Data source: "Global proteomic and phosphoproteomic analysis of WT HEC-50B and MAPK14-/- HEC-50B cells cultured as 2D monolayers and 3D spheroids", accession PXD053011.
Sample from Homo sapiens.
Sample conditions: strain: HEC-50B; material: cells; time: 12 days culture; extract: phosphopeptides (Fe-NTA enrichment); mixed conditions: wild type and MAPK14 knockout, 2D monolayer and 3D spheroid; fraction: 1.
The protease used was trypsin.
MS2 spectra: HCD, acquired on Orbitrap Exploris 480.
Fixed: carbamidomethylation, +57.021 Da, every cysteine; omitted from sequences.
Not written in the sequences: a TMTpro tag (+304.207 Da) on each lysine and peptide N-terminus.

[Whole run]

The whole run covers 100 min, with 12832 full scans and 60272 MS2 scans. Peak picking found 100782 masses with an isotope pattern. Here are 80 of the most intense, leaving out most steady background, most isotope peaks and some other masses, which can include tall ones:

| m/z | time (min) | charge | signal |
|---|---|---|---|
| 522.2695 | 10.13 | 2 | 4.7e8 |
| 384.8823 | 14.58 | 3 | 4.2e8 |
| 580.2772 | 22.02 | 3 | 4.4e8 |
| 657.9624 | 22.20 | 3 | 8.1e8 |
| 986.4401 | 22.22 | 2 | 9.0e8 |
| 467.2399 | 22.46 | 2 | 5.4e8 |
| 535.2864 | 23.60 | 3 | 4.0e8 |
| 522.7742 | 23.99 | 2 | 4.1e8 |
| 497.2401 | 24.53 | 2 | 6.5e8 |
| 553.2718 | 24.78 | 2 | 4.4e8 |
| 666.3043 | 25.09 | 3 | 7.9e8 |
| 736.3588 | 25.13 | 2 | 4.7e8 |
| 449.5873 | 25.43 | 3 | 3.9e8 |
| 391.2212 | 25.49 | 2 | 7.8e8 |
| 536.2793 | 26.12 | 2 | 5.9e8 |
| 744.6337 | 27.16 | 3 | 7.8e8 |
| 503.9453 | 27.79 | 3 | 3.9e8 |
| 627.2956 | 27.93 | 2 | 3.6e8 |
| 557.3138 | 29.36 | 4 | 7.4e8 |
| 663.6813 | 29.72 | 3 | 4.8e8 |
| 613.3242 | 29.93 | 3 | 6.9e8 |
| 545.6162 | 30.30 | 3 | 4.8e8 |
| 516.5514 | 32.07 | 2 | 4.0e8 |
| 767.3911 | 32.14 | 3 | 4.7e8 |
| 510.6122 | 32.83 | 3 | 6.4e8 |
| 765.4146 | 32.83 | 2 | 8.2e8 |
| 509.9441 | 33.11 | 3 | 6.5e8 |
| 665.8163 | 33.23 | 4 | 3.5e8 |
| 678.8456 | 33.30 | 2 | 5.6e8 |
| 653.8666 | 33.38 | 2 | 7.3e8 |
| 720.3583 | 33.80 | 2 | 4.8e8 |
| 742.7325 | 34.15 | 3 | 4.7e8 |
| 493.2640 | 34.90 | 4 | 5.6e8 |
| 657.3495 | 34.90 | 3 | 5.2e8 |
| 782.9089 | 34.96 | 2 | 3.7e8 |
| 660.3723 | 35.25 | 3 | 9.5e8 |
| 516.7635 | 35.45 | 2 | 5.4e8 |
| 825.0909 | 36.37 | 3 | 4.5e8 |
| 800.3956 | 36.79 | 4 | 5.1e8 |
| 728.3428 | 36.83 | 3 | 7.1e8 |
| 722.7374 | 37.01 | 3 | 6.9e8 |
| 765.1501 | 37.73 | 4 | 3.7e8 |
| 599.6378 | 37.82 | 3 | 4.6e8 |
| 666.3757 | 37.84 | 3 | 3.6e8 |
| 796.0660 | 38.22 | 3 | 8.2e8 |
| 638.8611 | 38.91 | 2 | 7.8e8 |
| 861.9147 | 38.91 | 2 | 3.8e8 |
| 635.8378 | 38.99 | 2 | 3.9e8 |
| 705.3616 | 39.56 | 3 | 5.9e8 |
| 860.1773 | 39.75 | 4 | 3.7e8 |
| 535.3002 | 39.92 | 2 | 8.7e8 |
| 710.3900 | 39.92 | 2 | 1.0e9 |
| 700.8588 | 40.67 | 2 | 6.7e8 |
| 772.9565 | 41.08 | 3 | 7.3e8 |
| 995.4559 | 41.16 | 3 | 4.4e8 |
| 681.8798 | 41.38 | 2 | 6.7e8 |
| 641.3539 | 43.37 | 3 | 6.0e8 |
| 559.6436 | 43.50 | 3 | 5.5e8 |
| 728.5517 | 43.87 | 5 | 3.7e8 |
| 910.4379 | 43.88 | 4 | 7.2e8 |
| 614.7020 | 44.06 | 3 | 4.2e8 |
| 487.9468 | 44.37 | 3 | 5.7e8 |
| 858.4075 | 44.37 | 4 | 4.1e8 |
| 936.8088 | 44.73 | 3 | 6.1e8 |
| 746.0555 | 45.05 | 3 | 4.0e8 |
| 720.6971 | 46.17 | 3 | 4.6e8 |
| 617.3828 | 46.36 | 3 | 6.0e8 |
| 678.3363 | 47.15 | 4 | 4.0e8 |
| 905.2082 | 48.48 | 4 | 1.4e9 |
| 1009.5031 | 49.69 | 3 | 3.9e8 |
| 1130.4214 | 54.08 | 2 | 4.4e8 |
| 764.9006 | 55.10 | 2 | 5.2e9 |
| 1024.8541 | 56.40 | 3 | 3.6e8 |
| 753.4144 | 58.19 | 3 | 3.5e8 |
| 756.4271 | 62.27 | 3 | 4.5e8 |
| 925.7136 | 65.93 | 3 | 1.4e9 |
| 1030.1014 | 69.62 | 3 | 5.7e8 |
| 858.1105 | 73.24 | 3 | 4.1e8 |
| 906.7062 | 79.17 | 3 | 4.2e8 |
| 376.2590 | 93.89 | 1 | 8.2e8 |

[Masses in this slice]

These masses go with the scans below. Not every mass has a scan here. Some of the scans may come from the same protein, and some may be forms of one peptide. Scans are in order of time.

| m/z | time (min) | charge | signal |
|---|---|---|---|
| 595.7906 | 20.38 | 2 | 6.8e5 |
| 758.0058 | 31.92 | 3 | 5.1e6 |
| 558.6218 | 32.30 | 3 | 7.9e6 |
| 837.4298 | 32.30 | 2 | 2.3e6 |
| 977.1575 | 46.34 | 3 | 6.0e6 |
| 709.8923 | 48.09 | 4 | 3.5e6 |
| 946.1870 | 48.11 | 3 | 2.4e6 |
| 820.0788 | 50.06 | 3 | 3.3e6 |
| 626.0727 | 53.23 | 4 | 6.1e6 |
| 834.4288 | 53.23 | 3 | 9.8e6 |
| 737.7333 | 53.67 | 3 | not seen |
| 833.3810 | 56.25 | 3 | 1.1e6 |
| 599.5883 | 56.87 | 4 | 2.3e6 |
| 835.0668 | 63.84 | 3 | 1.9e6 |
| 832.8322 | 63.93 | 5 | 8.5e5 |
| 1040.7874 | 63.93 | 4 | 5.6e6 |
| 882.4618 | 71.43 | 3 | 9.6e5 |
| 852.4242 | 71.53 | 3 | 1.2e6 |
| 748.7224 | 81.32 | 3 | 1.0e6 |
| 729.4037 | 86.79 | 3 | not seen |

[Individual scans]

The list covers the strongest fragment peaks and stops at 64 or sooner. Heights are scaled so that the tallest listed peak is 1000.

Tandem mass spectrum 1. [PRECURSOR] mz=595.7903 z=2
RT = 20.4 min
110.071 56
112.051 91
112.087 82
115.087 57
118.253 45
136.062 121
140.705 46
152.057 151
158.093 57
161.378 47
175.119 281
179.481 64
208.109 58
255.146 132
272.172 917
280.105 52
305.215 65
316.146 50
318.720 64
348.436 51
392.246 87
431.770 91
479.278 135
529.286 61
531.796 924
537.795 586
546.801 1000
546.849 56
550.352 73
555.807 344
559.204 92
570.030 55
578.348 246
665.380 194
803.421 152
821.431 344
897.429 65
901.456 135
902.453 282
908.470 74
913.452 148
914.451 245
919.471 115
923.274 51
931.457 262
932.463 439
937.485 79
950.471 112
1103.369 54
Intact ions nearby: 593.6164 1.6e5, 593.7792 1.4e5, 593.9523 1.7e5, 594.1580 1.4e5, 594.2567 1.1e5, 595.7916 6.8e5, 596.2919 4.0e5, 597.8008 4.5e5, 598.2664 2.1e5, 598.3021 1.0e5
Assignments:
ion	m/z
imm R-NH3	112.087
y1-NH3+	158.093
y1+	175.119
y2-NH3+	255.146
y2+	272.172
cleaved tag	305.215
b1+	392.246
b2+	479.278
p-H3PO4++	546.801
a3+	550.352
b3+	578.348
b4+	665.380
b6-H3PO4+	821.431
First choice: SSVSSS(+79.97)PR (confidence 0.95)

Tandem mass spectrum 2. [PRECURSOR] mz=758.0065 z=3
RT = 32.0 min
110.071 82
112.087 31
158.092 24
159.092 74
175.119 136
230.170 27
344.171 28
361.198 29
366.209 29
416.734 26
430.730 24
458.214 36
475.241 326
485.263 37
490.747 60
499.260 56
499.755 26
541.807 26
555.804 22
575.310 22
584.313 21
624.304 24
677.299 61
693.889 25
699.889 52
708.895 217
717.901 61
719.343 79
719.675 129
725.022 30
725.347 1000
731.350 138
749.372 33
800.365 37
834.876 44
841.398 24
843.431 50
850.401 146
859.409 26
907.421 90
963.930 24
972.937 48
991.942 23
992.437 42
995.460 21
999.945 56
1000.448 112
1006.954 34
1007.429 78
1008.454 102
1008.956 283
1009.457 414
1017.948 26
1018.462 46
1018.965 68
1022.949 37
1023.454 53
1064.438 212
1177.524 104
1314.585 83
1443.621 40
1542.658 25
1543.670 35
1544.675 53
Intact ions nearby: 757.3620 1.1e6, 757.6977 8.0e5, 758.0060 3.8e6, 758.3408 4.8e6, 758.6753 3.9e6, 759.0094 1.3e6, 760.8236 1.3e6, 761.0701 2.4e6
Assignments:
ion	m/z
imm H	110.071
imm R-NH3	112.087
y1-NH3+	158.092
imm W	159.092
y1+	175.119
y2-NH3+	344.171
y2+	361.198
b4-H3PO4++	366.209
b5-H3PO4++	430.730
y3-NH3+	458.214
y3+	475.241
b6-H3PO4++	499.260
b7-H3PO4++	555.804
b3-H3PO4+	575.310
b8-H3PO4++	584.313
y5+	677.299
p-H3PO4+++	725.347
b12-H3PO4++	749.372
y14++	800.365
y15-H3PO4++	834.876
b14-H3PO4++	850.401
b15-H3PO4++	907.421
y10+	1064.438
y11+	1177.524
y12+	1314.585
y13+	1443.621
First choice: SNS(+79.97)REHLGGGSESDNWR (confidence 0.60); else S(+79.97)NSREHLGGGSESDNWR (confidence 0.40)

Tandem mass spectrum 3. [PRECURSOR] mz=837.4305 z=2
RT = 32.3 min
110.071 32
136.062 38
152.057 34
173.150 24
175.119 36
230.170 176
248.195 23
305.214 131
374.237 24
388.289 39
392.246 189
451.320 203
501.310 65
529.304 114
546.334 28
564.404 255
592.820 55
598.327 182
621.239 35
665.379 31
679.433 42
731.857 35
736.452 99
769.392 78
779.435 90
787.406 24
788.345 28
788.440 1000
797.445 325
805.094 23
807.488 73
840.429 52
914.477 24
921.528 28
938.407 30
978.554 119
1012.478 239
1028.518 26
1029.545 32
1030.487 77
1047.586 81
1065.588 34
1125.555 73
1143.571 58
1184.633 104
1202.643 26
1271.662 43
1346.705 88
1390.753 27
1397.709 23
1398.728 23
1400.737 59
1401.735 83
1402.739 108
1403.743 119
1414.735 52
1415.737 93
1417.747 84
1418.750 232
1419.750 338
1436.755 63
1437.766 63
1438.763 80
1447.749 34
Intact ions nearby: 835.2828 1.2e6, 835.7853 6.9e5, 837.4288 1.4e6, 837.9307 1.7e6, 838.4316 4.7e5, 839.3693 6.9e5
Assignments:
ion	m/z
imm H	110.071
cleaved tag	305.214
b1+	392.246
y1+	451.320
a2+	501.310
b2+	529.304
y2+	564.404
y9-H3PO4++	592.820
b3-H3PO4+	598.327
y3+	679.433
y4+	736.452
b5-H3PO4+	769.392
p-H3PO4++	788.440
y5+	807.488
b6-H3PO4+	840.429
y6+	921.528
b6+	938.407
y7+	978.554
b8-H3PO4+	1012.478
b9-H3PO4+	1125.555
y9-H3PO4+	1184.633
First choice: SHS(+79.97)GNAGDLK (confidence 0.99)

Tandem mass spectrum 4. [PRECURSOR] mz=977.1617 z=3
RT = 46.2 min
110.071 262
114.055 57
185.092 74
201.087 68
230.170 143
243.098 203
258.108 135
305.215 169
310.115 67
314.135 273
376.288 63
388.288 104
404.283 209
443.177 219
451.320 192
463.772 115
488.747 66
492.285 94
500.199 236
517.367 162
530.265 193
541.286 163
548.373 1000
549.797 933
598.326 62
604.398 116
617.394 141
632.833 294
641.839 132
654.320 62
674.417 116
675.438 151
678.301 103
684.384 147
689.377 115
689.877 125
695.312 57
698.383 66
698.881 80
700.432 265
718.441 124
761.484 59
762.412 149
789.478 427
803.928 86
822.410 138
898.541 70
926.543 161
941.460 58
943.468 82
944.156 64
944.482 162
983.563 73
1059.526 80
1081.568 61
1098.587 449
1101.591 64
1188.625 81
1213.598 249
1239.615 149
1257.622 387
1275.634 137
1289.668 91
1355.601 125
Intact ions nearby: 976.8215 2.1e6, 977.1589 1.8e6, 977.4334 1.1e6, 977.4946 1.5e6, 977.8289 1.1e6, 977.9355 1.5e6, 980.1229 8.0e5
Assignments:
ion	m/z
imm H	110.071
internal PS	185.092
internal EQ	258.108
cleaved tag	305.215
internal HGD	310.115
a1+	376.288
b1+	404.283
y1+	451.320
b6++	463.772
b7++	492.285
b2+	517.367
b8-NH3++	541.286
y2+	548.373
b8++	549.797
b9++	598.326
b3+	604.398
y3-H3PO4+	617.394
b10-H2O++	632.833
b10++	641.839
b4+	675.438
b11-H2O++	689.377
b11-H2O++ isotope	689.877
b11++	698.383
b11++ isotope	698.881
y4-H3PO4+	718.441
a5+	761.484
b12++	762.412
b5+	789.478
b13-H2O++	803.928
a6+	898.541
b6+	926.543
p-H3PO4+++	944.156
y5+	944.482
b7+	983.563
b8-NH3+	1081.568
b8+	1098.587
First choice: VLSANHGDPSIQTSGSEQTS(+79.97)PK selected as M+1 (confidence 0.98)

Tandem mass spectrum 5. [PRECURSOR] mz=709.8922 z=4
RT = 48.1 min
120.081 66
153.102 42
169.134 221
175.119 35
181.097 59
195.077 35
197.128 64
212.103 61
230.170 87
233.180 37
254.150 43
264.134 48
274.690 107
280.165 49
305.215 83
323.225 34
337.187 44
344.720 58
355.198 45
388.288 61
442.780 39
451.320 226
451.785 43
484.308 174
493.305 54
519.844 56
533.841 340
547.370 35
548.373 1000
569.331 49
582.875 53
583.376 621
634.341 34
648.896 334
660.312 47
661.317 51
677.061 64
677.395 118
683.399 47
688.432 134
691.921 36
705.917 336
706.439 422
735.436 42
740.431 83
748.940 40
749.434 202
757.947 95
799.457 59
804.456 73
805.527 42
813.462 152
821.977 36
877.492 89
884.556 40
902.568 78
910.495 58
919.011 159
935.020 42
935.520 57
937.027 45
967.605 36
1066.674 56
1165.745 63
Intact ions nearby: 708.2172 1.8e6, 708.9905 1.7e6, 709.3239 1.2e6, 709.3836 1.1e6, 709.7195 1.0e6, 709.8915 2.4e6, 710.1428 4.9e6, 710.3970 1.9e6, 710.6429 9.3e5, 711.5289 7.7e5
Assignments:
ion	m/z
internal PV-CO	169.134
internal PV	197.128
internal PVG	254.150
y2++	274.690
cleaved tag	305.215
y4-H2O++	344.720
internal PVGT	355.198
y6-H2O++	442.780
y1+	451.320
y6++	451.785
b3++	484.308
y7-H3PO4++	493.305
b4++	533.841
y2+	548.373
b5++	583.376
b6++	648.896
y4-H2O+	688.432
b7++	705.917
y4+	706.439
b8-H2O++	740.431
b8++	749.434
b9-H2O++	804.456
b9++	813.462
b10++	877.492
y6-H2O+	884.556
y6+	902.568
b11-H3PO4++	919.011
b3+	967.605
b4+	1066.674
b5+	1165.745
First choice: KTEVVMNSQQT(+79.97)PVGTPK (confidence 0.98)

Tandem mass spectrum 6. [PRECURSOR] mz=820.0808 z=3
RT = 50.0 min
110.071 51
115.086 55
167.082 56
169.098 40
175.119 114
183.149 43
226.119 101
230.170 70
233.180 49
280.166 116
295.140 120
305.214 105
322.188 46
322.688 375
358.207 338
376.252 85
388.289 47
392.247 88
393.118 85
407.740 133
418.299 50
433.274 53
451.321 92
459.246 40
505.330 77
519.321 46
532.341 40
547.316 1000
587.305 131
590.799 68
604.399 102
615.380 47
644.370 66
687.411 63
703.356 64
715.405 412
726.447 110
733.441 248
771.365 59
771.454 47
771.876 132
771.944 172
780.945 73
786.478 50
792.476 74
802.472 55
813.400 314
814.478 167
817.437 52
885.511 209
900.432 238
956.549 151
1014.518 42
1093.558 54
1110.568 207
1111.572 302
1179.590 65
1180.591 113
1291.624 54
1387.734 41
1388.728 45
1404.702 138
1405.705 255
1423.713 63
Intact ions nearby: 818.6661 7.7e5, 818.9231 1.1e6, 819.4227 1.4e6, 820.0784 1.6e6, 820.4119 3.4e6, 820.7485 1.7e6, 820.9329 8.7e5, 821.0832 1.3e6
Assignments:
ion	m/z
imm H	110.071
internal PA	169.098
y1+	175.119
internal PQ	226.119
cleaved tag	305.214
y2+	322.188
b1+	376.252
internal PQS(+79.97)	393.118
b2+	433.274
y3+	459.246
a3+	519.321
b3+	547.316
y5+	587.305
b4+	644.370
a5+	687.411
b5+	715.405
a6+	786.478
y7+	813.400
b6+	814.478
b7+	885.511
y8+	900.432
b8+	956.549
y10+	1110.568
y11-H3PO4+	1179.590
y13-H3PO4+	1404.702
First choice: AGNPAVAAPQS(+79.97)PLSPEGAHFR (confidence 0.99)

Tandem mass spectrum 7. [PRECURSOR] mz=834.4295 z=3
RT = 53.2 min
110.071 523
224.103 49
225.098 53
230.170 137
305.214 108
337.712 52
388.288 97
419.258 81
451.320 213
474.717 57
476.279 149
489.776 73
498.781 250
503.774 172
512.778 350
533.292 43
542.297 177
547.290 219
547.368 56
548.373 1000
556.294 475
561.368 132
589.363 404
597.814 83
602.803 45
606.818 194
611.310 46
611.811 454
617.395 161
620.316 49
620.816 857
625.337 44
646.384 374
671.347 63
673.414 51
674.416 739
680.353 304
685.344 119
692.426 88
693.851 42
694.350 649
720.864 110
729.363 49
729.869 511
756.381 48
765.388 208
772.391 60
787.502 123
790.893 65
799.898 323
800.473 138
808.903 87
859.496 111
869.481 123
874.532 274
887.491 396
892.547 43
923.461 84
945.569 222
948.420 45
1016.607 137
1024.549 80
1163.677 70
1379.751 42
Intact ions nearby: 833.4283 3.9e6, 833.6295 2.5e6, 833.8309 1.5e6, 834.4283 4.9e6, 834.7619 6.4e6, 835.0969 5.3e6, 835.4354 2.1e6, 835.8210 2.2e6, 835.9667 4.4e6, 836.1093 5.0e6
Assignments:
ion	m/z
imm H	110.071
internal SH	225.098
cleaved tag	305.214
y4-H3PO4++	337.712
b1+	419.258
y1+	451.320
b2+	476.279
b8-H2O++	503.774
b8++	512.778
b9-H2O++	547.290
y2+	548.373
b9++	556.294
a3+	561.368
b3+	589.363
b10-H2O++	611.811
y3-H3PO4+	617.395
b10++	620.816
b4+	646.384
y4-H3PO4+	674.416
b11-H2O++	685.344
b11++	694.350
b12-H2O++	720.864
b12++	729.869
b13-H2O++	756.381
b13++	765.388
y4+	772.391
y5-H3PO4+	787.502
b14-H2O++	799.898
b14++	808.903
a7+	859.496
b7-H2O+	869.481
y6-H3PO4+	874.532
b7+	887.491
y7-H3PO4+	945.569
y8-H3PO4+	1016.607
b8+	1024.549
y9-H3PO4+	1163.677
y11-H3PO4+	1379.751
First choice: NGIGPGSHSEFAASIGS(+79.97)PK (confidence 0.99)

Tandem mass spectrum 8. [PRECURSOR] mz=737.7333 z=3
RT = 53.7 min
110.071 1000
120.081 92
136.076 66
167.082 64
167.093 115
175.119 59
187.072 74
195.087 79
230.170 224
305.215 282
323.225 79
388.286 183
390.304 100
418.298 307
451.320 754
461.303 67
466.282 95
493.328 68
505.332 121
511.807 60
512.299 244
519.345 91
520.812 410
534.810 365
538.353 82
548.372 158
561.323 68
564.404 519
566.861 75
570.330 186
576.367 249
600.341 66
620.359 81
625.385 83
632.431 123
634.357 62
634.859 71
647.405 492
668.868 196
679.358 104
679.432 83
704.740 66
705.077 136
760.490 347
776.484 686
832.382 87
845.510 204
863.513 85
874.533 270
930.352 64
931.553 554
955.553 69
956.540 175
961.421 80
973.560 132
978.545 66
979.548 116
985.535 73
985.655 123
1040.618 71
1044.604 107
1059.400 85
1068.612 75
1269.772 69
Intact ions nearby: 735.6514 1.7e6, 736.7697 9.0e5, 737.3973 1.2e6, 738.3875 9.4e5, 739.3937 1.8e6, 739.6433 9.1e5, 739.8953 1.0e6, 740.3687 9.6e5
Assignments:
ion	m/z
imm H	110.071
internal GH-CO	167.093
internal GH	195.087
cleaved tag	305.215
a1+	390.304
b1+	418.298
y1+	451.320
b2+	505.332
b8++	534.810
a3+	548.372
b9-H2O++	561.323
y2+	564.404
b9++	570.330
b3+	576.367
b10++	634.357
b10++ isotope	634.859
b4+	647.405
b11-H3PO4++	668.868
y3+	679.432
p-H3PO4+++	704.740
p-H3PO4+++ isotope	705.077
b5+	760.490
y4+	776.484
y5-H3PO4+	845.510
b6+	874.533
b7+	931.553
y6-H3PO4+	973.560
a8+	1040.618
y7-H3PO4+	1044.604
b8+	1068.612
First choice: ISAALNGHAQS(+79.97)PDIK selected as M+1 (confidence 0.99)

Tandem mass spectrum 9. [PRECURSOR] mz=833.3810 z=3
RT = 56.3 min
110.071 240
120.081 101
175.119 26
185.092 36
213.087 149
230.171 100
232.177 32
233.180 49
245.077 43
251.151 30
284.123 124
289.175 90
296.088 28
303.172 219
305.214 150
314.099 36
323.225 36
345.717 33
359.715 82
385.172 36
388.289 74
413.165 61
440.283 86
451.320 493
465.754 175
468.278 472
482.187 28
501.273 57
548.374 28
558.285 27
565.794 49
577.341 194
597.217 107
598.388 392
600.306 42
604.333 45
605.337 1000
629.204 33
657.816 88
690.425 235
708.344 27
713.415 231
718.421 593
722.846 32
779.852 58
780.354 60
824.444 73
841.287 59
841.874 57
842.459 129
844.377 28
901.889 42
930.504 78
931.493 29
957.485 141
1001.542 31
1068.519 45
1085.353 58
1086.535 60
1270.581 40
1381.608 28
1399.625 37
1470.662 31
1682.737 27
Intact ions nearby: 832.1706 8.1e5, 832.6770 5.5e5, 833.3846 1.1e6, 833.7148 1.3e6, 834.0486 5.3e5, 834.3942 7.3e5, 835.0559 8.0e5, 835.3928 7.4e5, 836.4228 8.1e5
Assignments:
ion	m/z
imm H	110.071
imm F	120.081
internal PD-CO	185.092
internal PD	213.087
internal DE	245.077
internal HL	251.151
internal PDA	284.123
b2++	303.172
cleaved tag	305.214
b3++	359.715
internal PDAE	413.165
a1+	440.283
y1+	451.320
b5++	465.754
b1+	468.278
b6++	501.273
b7++	565.794
a2+	577.341
y2+	598.388
b8-H3PO4++	600.306
b2+	605.337
b9-H3PO4++	657.816
a3+	690.425
y3+	713.415
b3+	718.421
b11-H3PO4++	779.852
b11-H3PO4++ isotope	780.354
y4-H2O+	824.444
y12-H3PO4++	841.874
y4+	842.459
b12-H3PO4++	844.377
b13-H3PO4++	901.889
b5+	930.504
y5+	957.485
b6+	1001.542
y6-H2O+	1068.519
y6+	1086.535
y8-H3PO4+	1270.581
y9-H3PO4+	1399.625
y10-H3PO4+	1470.662
y12-H3PO4+	1682.737
First choice: YHLPDAES(+79.97)DEDEDFK (confidence 0.99)

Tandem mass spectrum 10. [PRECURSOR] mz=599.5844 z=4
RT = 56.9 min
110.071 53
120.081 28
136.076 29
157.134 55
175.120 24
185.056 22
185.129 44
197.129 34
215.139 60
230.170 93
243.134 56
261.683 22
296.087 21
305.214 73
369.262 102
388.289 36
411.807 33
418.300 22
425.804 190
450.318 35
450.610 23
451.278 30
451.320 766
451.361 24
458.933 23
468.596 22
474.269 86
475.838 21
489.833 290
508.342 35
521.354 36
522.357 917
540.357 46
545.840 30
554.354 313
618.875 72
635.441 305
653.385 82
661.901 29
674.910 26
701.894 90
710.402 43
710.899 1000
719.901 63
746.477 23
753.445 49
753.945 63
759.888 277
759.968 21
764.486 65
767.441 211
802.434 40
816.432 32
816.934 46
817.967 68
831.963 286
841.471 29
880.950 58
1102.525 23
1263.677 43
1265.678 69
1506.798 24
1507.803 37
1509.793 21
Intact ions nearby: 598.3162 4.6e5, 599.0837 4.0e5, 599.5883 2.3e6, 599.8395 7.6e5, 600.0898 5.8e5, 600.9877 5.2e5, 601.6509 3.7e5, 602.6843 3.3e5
Assignments:
ion	m/z
internal LA-CO	157.134
internal LA	185.129
internal LE-CO	215.139
internal LE	243.134
y2++	261.683
cleaved tag	305.214
b1++	369.262
b2++	425.804
y1+	451.320
b3++	489.833
y2+	522.357
b4-NH3++	545.840
b4++	554.354
b5++	618.875
y3+	635.441
b6-H3PO4++	653.385
b7-H3PO4++	710.899
y4-H2O+	746.477
b7++	759.888
y4+	764.486
b8-H3PO4++	767.441
b8++	816.432
b8++ isotope	816.934
b9-H3PO4++	831.963
b9++	880.950
First choice: KLQEES(+79.97)DLELAK (confidence 0.90)

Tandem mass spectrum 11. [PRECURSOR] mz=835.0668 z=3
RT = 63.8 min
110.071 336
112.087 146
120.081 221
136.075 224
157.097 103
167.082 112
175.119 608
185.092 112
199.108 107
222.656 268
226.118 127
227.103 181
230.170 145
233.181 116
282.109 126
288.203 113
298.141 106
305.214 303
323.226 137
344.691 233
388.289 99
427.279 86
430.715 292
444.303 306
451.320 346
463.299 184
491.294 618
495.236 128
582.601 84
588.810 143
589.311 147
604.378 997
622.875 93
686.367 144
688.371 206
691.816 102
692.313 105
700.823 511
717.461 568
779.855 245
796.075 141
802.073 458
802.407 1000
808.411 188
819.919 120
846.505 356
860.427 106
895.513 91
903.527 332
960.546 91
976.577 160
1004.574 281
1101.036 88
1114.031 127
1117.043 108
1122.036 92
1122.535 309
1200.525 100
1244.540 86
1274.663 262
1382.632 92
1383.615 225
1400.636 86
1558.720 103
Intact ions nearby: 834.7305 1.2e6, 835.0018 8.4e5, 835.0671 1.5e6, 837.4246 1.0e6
Assignments:
ion	m/z
imm R-NH3	112.087
internal PS-CO	157.097
internal PS-H2O	167.082
y1+	175.119
internal PS	185.092
internal TP	199.108
y3++	222.656
cleaved tag	305.214
y5++	344.691
y3-NH3+	427.279
y7++	430.715
y3+	444.303
a1+	463.299
b1+	491.294
y8++	495.236
b2+	604.378
y5+	688.371
y13-H3PO4++	700.823
b3+	717.461
y15-H3PO4++	779.855
p-H3PO4+++	802.073
p-H3PO4+++ isotope	802.407
b4+	846.505
y7+	860.427
b5+	903.527
a6+	976.577
b6+	1004.574
y13-H3PO4+	1400.636
y15-H3PO4+	1558.720
First choice: WLLEGTPSSAS(+79.97)EGDEDLRR selected as M+1 (confidence 0.45); else WLLEGTPS(+79.97)SASEGDEDLRR selected as M+1 (confidence 0.30); else WLLEGTPSS(+79.97)ASEGDEDLRR selected as M+1 (confidence 0.25)

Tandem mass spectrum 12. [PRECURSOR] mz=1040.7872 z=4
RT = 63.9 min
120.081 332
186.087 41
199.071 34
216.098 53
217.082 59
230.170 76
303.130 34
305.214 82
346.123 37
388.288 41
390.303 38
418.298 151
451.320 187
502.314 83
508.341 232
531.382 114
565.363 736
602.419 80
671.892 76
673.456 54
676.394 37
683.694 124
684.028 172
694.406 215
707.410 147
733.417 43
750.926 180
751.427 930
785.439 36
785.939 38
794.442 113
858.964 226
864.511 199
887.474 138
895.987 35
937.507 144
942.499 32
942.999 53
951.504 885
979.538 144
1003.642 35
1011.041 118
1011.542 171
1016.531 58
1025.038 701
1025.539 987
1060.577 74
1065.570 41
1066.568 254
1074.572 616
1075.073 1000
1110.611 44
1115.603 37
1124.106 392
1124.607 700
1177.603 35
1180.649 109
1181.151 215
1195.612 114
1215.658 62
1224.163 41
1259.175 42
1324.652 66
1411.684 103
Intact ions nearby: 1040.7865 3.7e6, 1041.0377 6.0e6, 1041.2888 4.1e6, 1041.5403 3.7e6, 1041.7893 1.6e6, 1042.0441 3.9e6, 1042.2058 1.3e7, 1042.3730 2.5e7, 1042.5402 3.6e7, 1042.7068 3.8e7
Assignments:
ion	m/z
imm F	120.081
internal GQ	186.087
internal SE-H2O	199.071
internal SQ	216.098
internal SE	217.082
internal SSQ	303.130
cleaved tag	305.214
internal SEE	346.123
a1+	390.303
b1+	418.298
y1+	451.320
b7++	502.314
y2+	508.341
b2+	531.382
y3+	565.363
b3+	602.419
b10++	671.892
b4+	673.456
y4-H2O+	676.394
y4+	694.406
b11++	707.410
y5-H2O+	733.417
b12++	750.926
y5+	751.427
b13-H2O++	785.439
b13-H2O++ isotope	785.939
b13++	794.442
b14++	858.964
y6+	864.511
b15++	887.474
b16-H2O++	942.499
b16-H2O++ isotope	942.999
b16++	951.504
y7+	979.538
b17-NH3++	1016.531
b17++	1025.038
b17++ isotope	1025.539
b18-H2O++	1065.570
y8+	1066.568
b18++	1074.572
b18++ isotope	1075.073
b19-NH3++	1115.603
b19++	1124.106
b19++ isotope	1124.607
y9-H2O+	1177.603
b20++	1180.649
b20++ isotope	1181.151
y9+	1195.612
b21-NH3++	1215.658
b21++	1224.163
b22-NH3++	1259.175
y10+	1324.652
y11+	1411.684
First choice: LIAASSRPNQASSEGQFVVLSSSQSEESDLGEGGK (confidence 0.99)

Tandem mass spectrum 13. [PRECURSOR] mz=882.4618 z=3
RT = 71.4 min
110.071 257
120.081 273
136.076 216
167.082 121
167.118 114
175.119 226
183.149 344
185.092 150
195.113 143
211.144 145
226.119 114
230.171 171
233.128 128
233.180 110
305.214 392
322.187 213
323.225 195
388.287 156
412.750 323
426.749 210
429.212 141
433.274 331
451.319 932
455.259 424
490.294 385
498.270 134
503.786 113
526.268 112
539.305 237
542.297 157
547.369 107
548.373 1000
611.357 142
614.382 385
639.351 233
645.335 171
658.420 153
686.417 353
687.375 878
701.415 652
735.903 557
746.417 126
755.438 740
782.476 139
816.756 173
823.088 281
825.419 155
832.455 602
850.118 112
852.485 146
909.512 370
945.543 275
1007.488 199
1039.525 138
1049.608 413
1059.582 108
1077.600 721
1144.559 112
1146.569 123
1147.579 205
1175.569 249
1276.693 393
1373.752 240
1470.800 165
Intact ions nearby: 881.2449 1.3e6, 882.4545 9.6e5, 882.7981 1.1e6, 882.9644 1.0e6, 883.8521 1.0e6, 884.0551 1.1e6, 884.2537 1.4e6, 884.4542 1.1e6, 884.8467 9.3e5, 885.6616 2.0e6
Assignments:
ion	m/z
imm F	120.081
imm Y	136.076
internal PS-H2O	167.082
internal PP-CO	167.118
internal PS	185.092
internal PP	195.113
internal GPA	226.119
cleaved tag	305.214
internal PPSF	429.212
b1+	433.274
y1+	451.319
b2+	490.294
internal PPPSF	526.268
internal PPSFI	542.297
y2+	614.382
internal PPPSFI	639.351
a4+	658.420
b4+	686.417
y9++	687.375
y3+	701.415
y10++	735.903
b5-H3PO4+	755.438
y4+	832.455
b6-H3PO4+	852.485
b7-H3PO4+	909.512
y5+	945.543
b7+	1007.488
b9-H3PO4+	1077.600
a9+	1147.579
b9+	1175.569
y8+	1276.693
y9+	1373.752
y10+	1470.800
First choice: QGPVS(+79.97)PGPAPPPSFIMSYK (confidence 0.99)

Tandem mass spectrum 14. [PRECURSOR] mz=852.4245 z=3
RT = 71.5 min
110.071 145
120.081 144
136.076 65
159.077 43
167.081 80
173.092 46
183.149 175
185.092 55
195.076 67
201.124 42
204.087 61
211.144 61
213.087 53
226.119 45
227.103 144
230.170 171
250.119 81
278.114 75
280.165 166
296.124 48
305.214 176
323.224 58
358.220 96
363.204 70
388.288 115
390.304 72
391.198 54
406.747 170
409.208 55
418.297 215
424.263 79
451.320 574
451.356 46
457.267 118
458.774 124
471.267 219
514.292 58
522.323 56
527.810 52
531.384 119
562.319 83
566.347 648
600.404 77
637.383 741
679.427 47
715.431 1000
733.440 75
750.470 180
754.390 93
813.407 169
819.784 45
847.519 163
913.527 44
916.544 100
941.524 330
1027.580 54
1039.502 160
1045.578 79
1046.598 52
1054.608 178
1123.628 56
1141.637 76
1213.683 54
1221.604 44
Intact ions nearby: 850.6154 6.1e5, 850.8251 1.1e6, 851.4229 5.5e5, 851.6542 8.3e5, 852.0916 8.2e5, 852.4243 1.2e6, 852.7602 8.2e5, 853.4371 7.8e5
Assignments:
ion	m/z
internal SA	159.077
internal AT	173.092
internal PL-CO	183.149
internal DP-CO	185.092
internal LS	201.124
internal PL	211.144
internal DP	213.087
internal PE	227.103
cleaved tag	305.214
a1+	390.304
b1+	418.297
y5++	424.263
y1+	451.320
y6-H3PO4++	458.774
b2+	531.384
y2+	566.347
b3-H3PO4+	600.404
y3+	637.383
b4-H3PO4+	715.431
y4-NH3+	733.440
y4+	750.470
b4+	813.407
y5+	847.519
y6-H3PO4+	916.544
b6-H3PO4+	941.524
b6+	1039.502
y7-H3PO4+	1045.578
b7-H3PO4+	1054.608
b8-H3PO4+	1141.637
b8-H2O+	1221.604
First choice: LLS(+79.97)DPELSATES(+79.97)PLADK selected as M+1 (confidence 0.98)

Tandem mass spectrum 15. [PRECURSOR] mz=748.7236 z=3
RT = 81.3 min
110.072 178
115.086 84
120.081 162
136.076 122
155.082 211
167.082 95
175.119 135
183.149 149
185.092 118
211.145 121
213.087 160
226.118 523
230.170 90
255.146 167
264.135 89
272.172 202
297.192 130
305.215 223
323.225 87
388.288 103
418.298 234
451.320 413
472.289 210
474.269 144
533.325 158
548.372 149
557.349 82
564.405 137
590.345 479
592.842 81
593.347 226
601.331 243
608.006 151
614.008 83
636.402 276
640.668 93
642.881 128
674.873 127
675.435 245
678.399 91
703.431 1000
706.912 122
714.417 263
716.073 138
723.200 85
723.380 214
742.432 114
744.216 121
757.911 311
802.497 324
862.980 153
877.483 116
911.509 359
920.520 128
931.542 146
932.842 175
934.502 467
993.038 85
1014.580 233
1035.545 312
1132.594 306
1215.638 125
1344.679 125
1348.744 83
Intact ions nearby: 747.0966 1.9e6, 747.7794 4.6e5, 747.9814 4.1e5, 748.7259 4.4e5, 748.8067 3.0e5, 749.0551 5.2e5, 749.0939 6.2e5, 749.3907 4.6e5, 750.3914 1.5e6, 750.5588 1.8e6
Assignments:
ion	m/z
imm Y	136.076
y1+	175.119
internal LP-CO	183.149
internal LP	211.145
y2-NH3+	255.146
y2+	272.172
cleaved tag	305.215
b1+	418.298
y4+	472.289
b2+	533.325
b3+	590.345
y5+	601.331
a4+	675.435
b4+	703.431
y6+	714.417
b5+	802.497
y7+	877.483
b6+	931.542
y8+	934.502
b7-H3PO4+	1014.580
y9+	1035.545
y10+	1132.594
y11-H3PO4+	1215.638
y12-H3PO4+	1344.679
First choice: LDGLVET(+79.97)PTGYIESLPR (confidence 0.99)

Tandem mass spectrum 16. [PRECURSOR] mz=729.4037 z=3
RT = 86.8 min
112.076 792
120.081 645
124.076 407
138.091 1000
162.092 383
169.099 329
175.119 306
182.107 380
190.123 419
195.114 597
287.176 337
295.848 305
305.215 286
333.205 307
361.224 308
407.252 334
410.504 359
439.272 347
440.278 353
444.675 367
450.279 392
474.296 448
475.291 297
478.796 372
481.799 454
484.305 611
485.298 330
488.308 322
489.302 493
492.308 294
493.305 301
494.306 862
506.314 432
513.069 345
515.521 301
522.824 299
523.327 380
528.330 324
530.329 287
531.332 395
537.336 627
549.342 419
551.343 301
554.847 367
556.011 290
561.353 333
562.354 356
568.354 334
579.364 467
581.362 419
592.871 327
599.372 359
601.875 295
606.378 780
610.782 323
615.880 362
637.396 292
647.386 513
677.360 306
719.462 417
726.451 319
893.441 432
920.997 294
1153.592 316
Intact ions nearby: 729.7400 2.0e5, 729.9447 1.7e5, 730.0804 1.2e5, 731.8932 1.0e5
Assignments:
ion	m/z
imm F	120.081
y1+	175.119
cleaved tag	305.215
b2-H2O+	475.291
b3+	606.378
y5+	677.360
b4+	719.462
y7+	893.441
y9+	1153.592
First choice: STLINSLFLTDLYPER (confidence 0.90)

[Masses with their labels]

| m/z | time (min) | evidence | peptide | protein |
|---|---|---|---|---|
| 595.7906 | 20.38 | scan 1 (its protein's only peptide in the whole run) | SSVSSS(+79.97)PR | KDM5A (rests on one peptide) |
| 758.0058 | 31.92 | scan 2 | SNS(+79.97)REHLGGGSESDNWR (site uncertain) | BICC1 |
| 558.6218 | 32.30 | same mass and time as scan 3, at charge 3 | SHS(+79.97)GNAGDLK | BICC1 |
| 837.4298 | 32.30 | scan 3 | SHS(+79.97)GNAGDLK | BICC1 |
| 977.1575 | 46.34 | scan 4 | VLSANHGDPSIQTSGSEQTS(+79.97)PK selected as M+1 | BICC1 |
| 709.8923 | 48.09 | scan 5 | KTEVVMNSQQT(+79.97)PVGTPK | PALM |
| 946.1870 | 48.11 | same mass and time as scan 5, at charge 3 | KTEVVMNSQQT(+79.97)PVGTPK | PALM |
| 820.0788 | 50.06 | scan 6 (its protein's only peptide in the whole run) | AGNPAVAAPQS(+79.97)PLSPEGAHFR | RBP1 (or a close relative) (rests on one peptide) |
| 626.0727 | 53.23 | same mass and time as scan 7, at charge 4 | NGIGPGSHSEFAASIGS(+79.97)PK | BICC1 |
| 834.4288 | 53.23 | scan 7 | NGIGPGSHSEFAASIGS(+79.97)PK | BICC1 |
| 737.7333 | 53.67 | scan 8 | ISAALNGHAQS(+79.97)PDIK selected as M+1 | BICC1 |
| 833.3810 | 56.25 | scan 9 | YHLPDAES(+79.97)DEDEDFK | SEPTIN2 |
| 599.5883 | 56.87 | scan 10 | KLQEES(+79.97)DLELAK | EIF3J |
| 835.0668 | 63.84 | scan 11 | WLLEGTPSSAS(+79.97)EGDEDLRR selected as M+1 (site uncertain) | PALM |
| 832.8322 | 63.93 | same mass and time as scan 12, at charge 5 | LIAASSRPNQASSEGQFVVLSSSQSEESDLGEGGK | APPL1 |
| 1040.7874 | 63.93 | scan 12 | LIAASSRPNQASSEGQFVVLSSSQSEESDLGEGGK | APPL1 |
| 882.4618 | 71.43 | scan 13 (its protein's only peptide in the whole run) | QGPVS(+79.97)PGPAPPPSFIMSYK | KDM5A (rests on one peptide) |
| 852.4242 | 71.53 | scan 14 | LLS(+79.97)DPELSATES(+79.97)PLADK selected as M+1 | BICC1 |
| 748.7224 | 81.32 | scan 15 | LDGLVET(+79.97)PTGYIESLPR | NAP1L1 |
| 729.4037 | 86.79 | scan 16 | STLINSLFLTDLYPER | SEPTIN2 |

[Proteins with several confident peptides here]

- Scans 1 and 13: 2 peptides of Lysine-specific demethylase 5A (KDM5A, P29375). These scans cover residues 1326-1333 and 1662-1680 of its 1690 residues.
- Scans 2, 3, 4, 7, 8 and 14: 6 peptides of Protein bicaudal C homolog 1 (BICC1, Q9H694). These scans cover residues 566-580, 593-614, 635-644, 677-693, 801-817 and 820-838 of its 974 residues.
- Scans 5 and 11: 2 peptides of Paralemmin-1 (PALM, O75781). These scans cover residues 54-72 and 131-147 of its 387 residues.
- Scans 9 and 16: 2 peptides of Septin-2 (SEPTIN2, Q15019). These scans cover residues 51-66 and 211-225 of its 361 residues.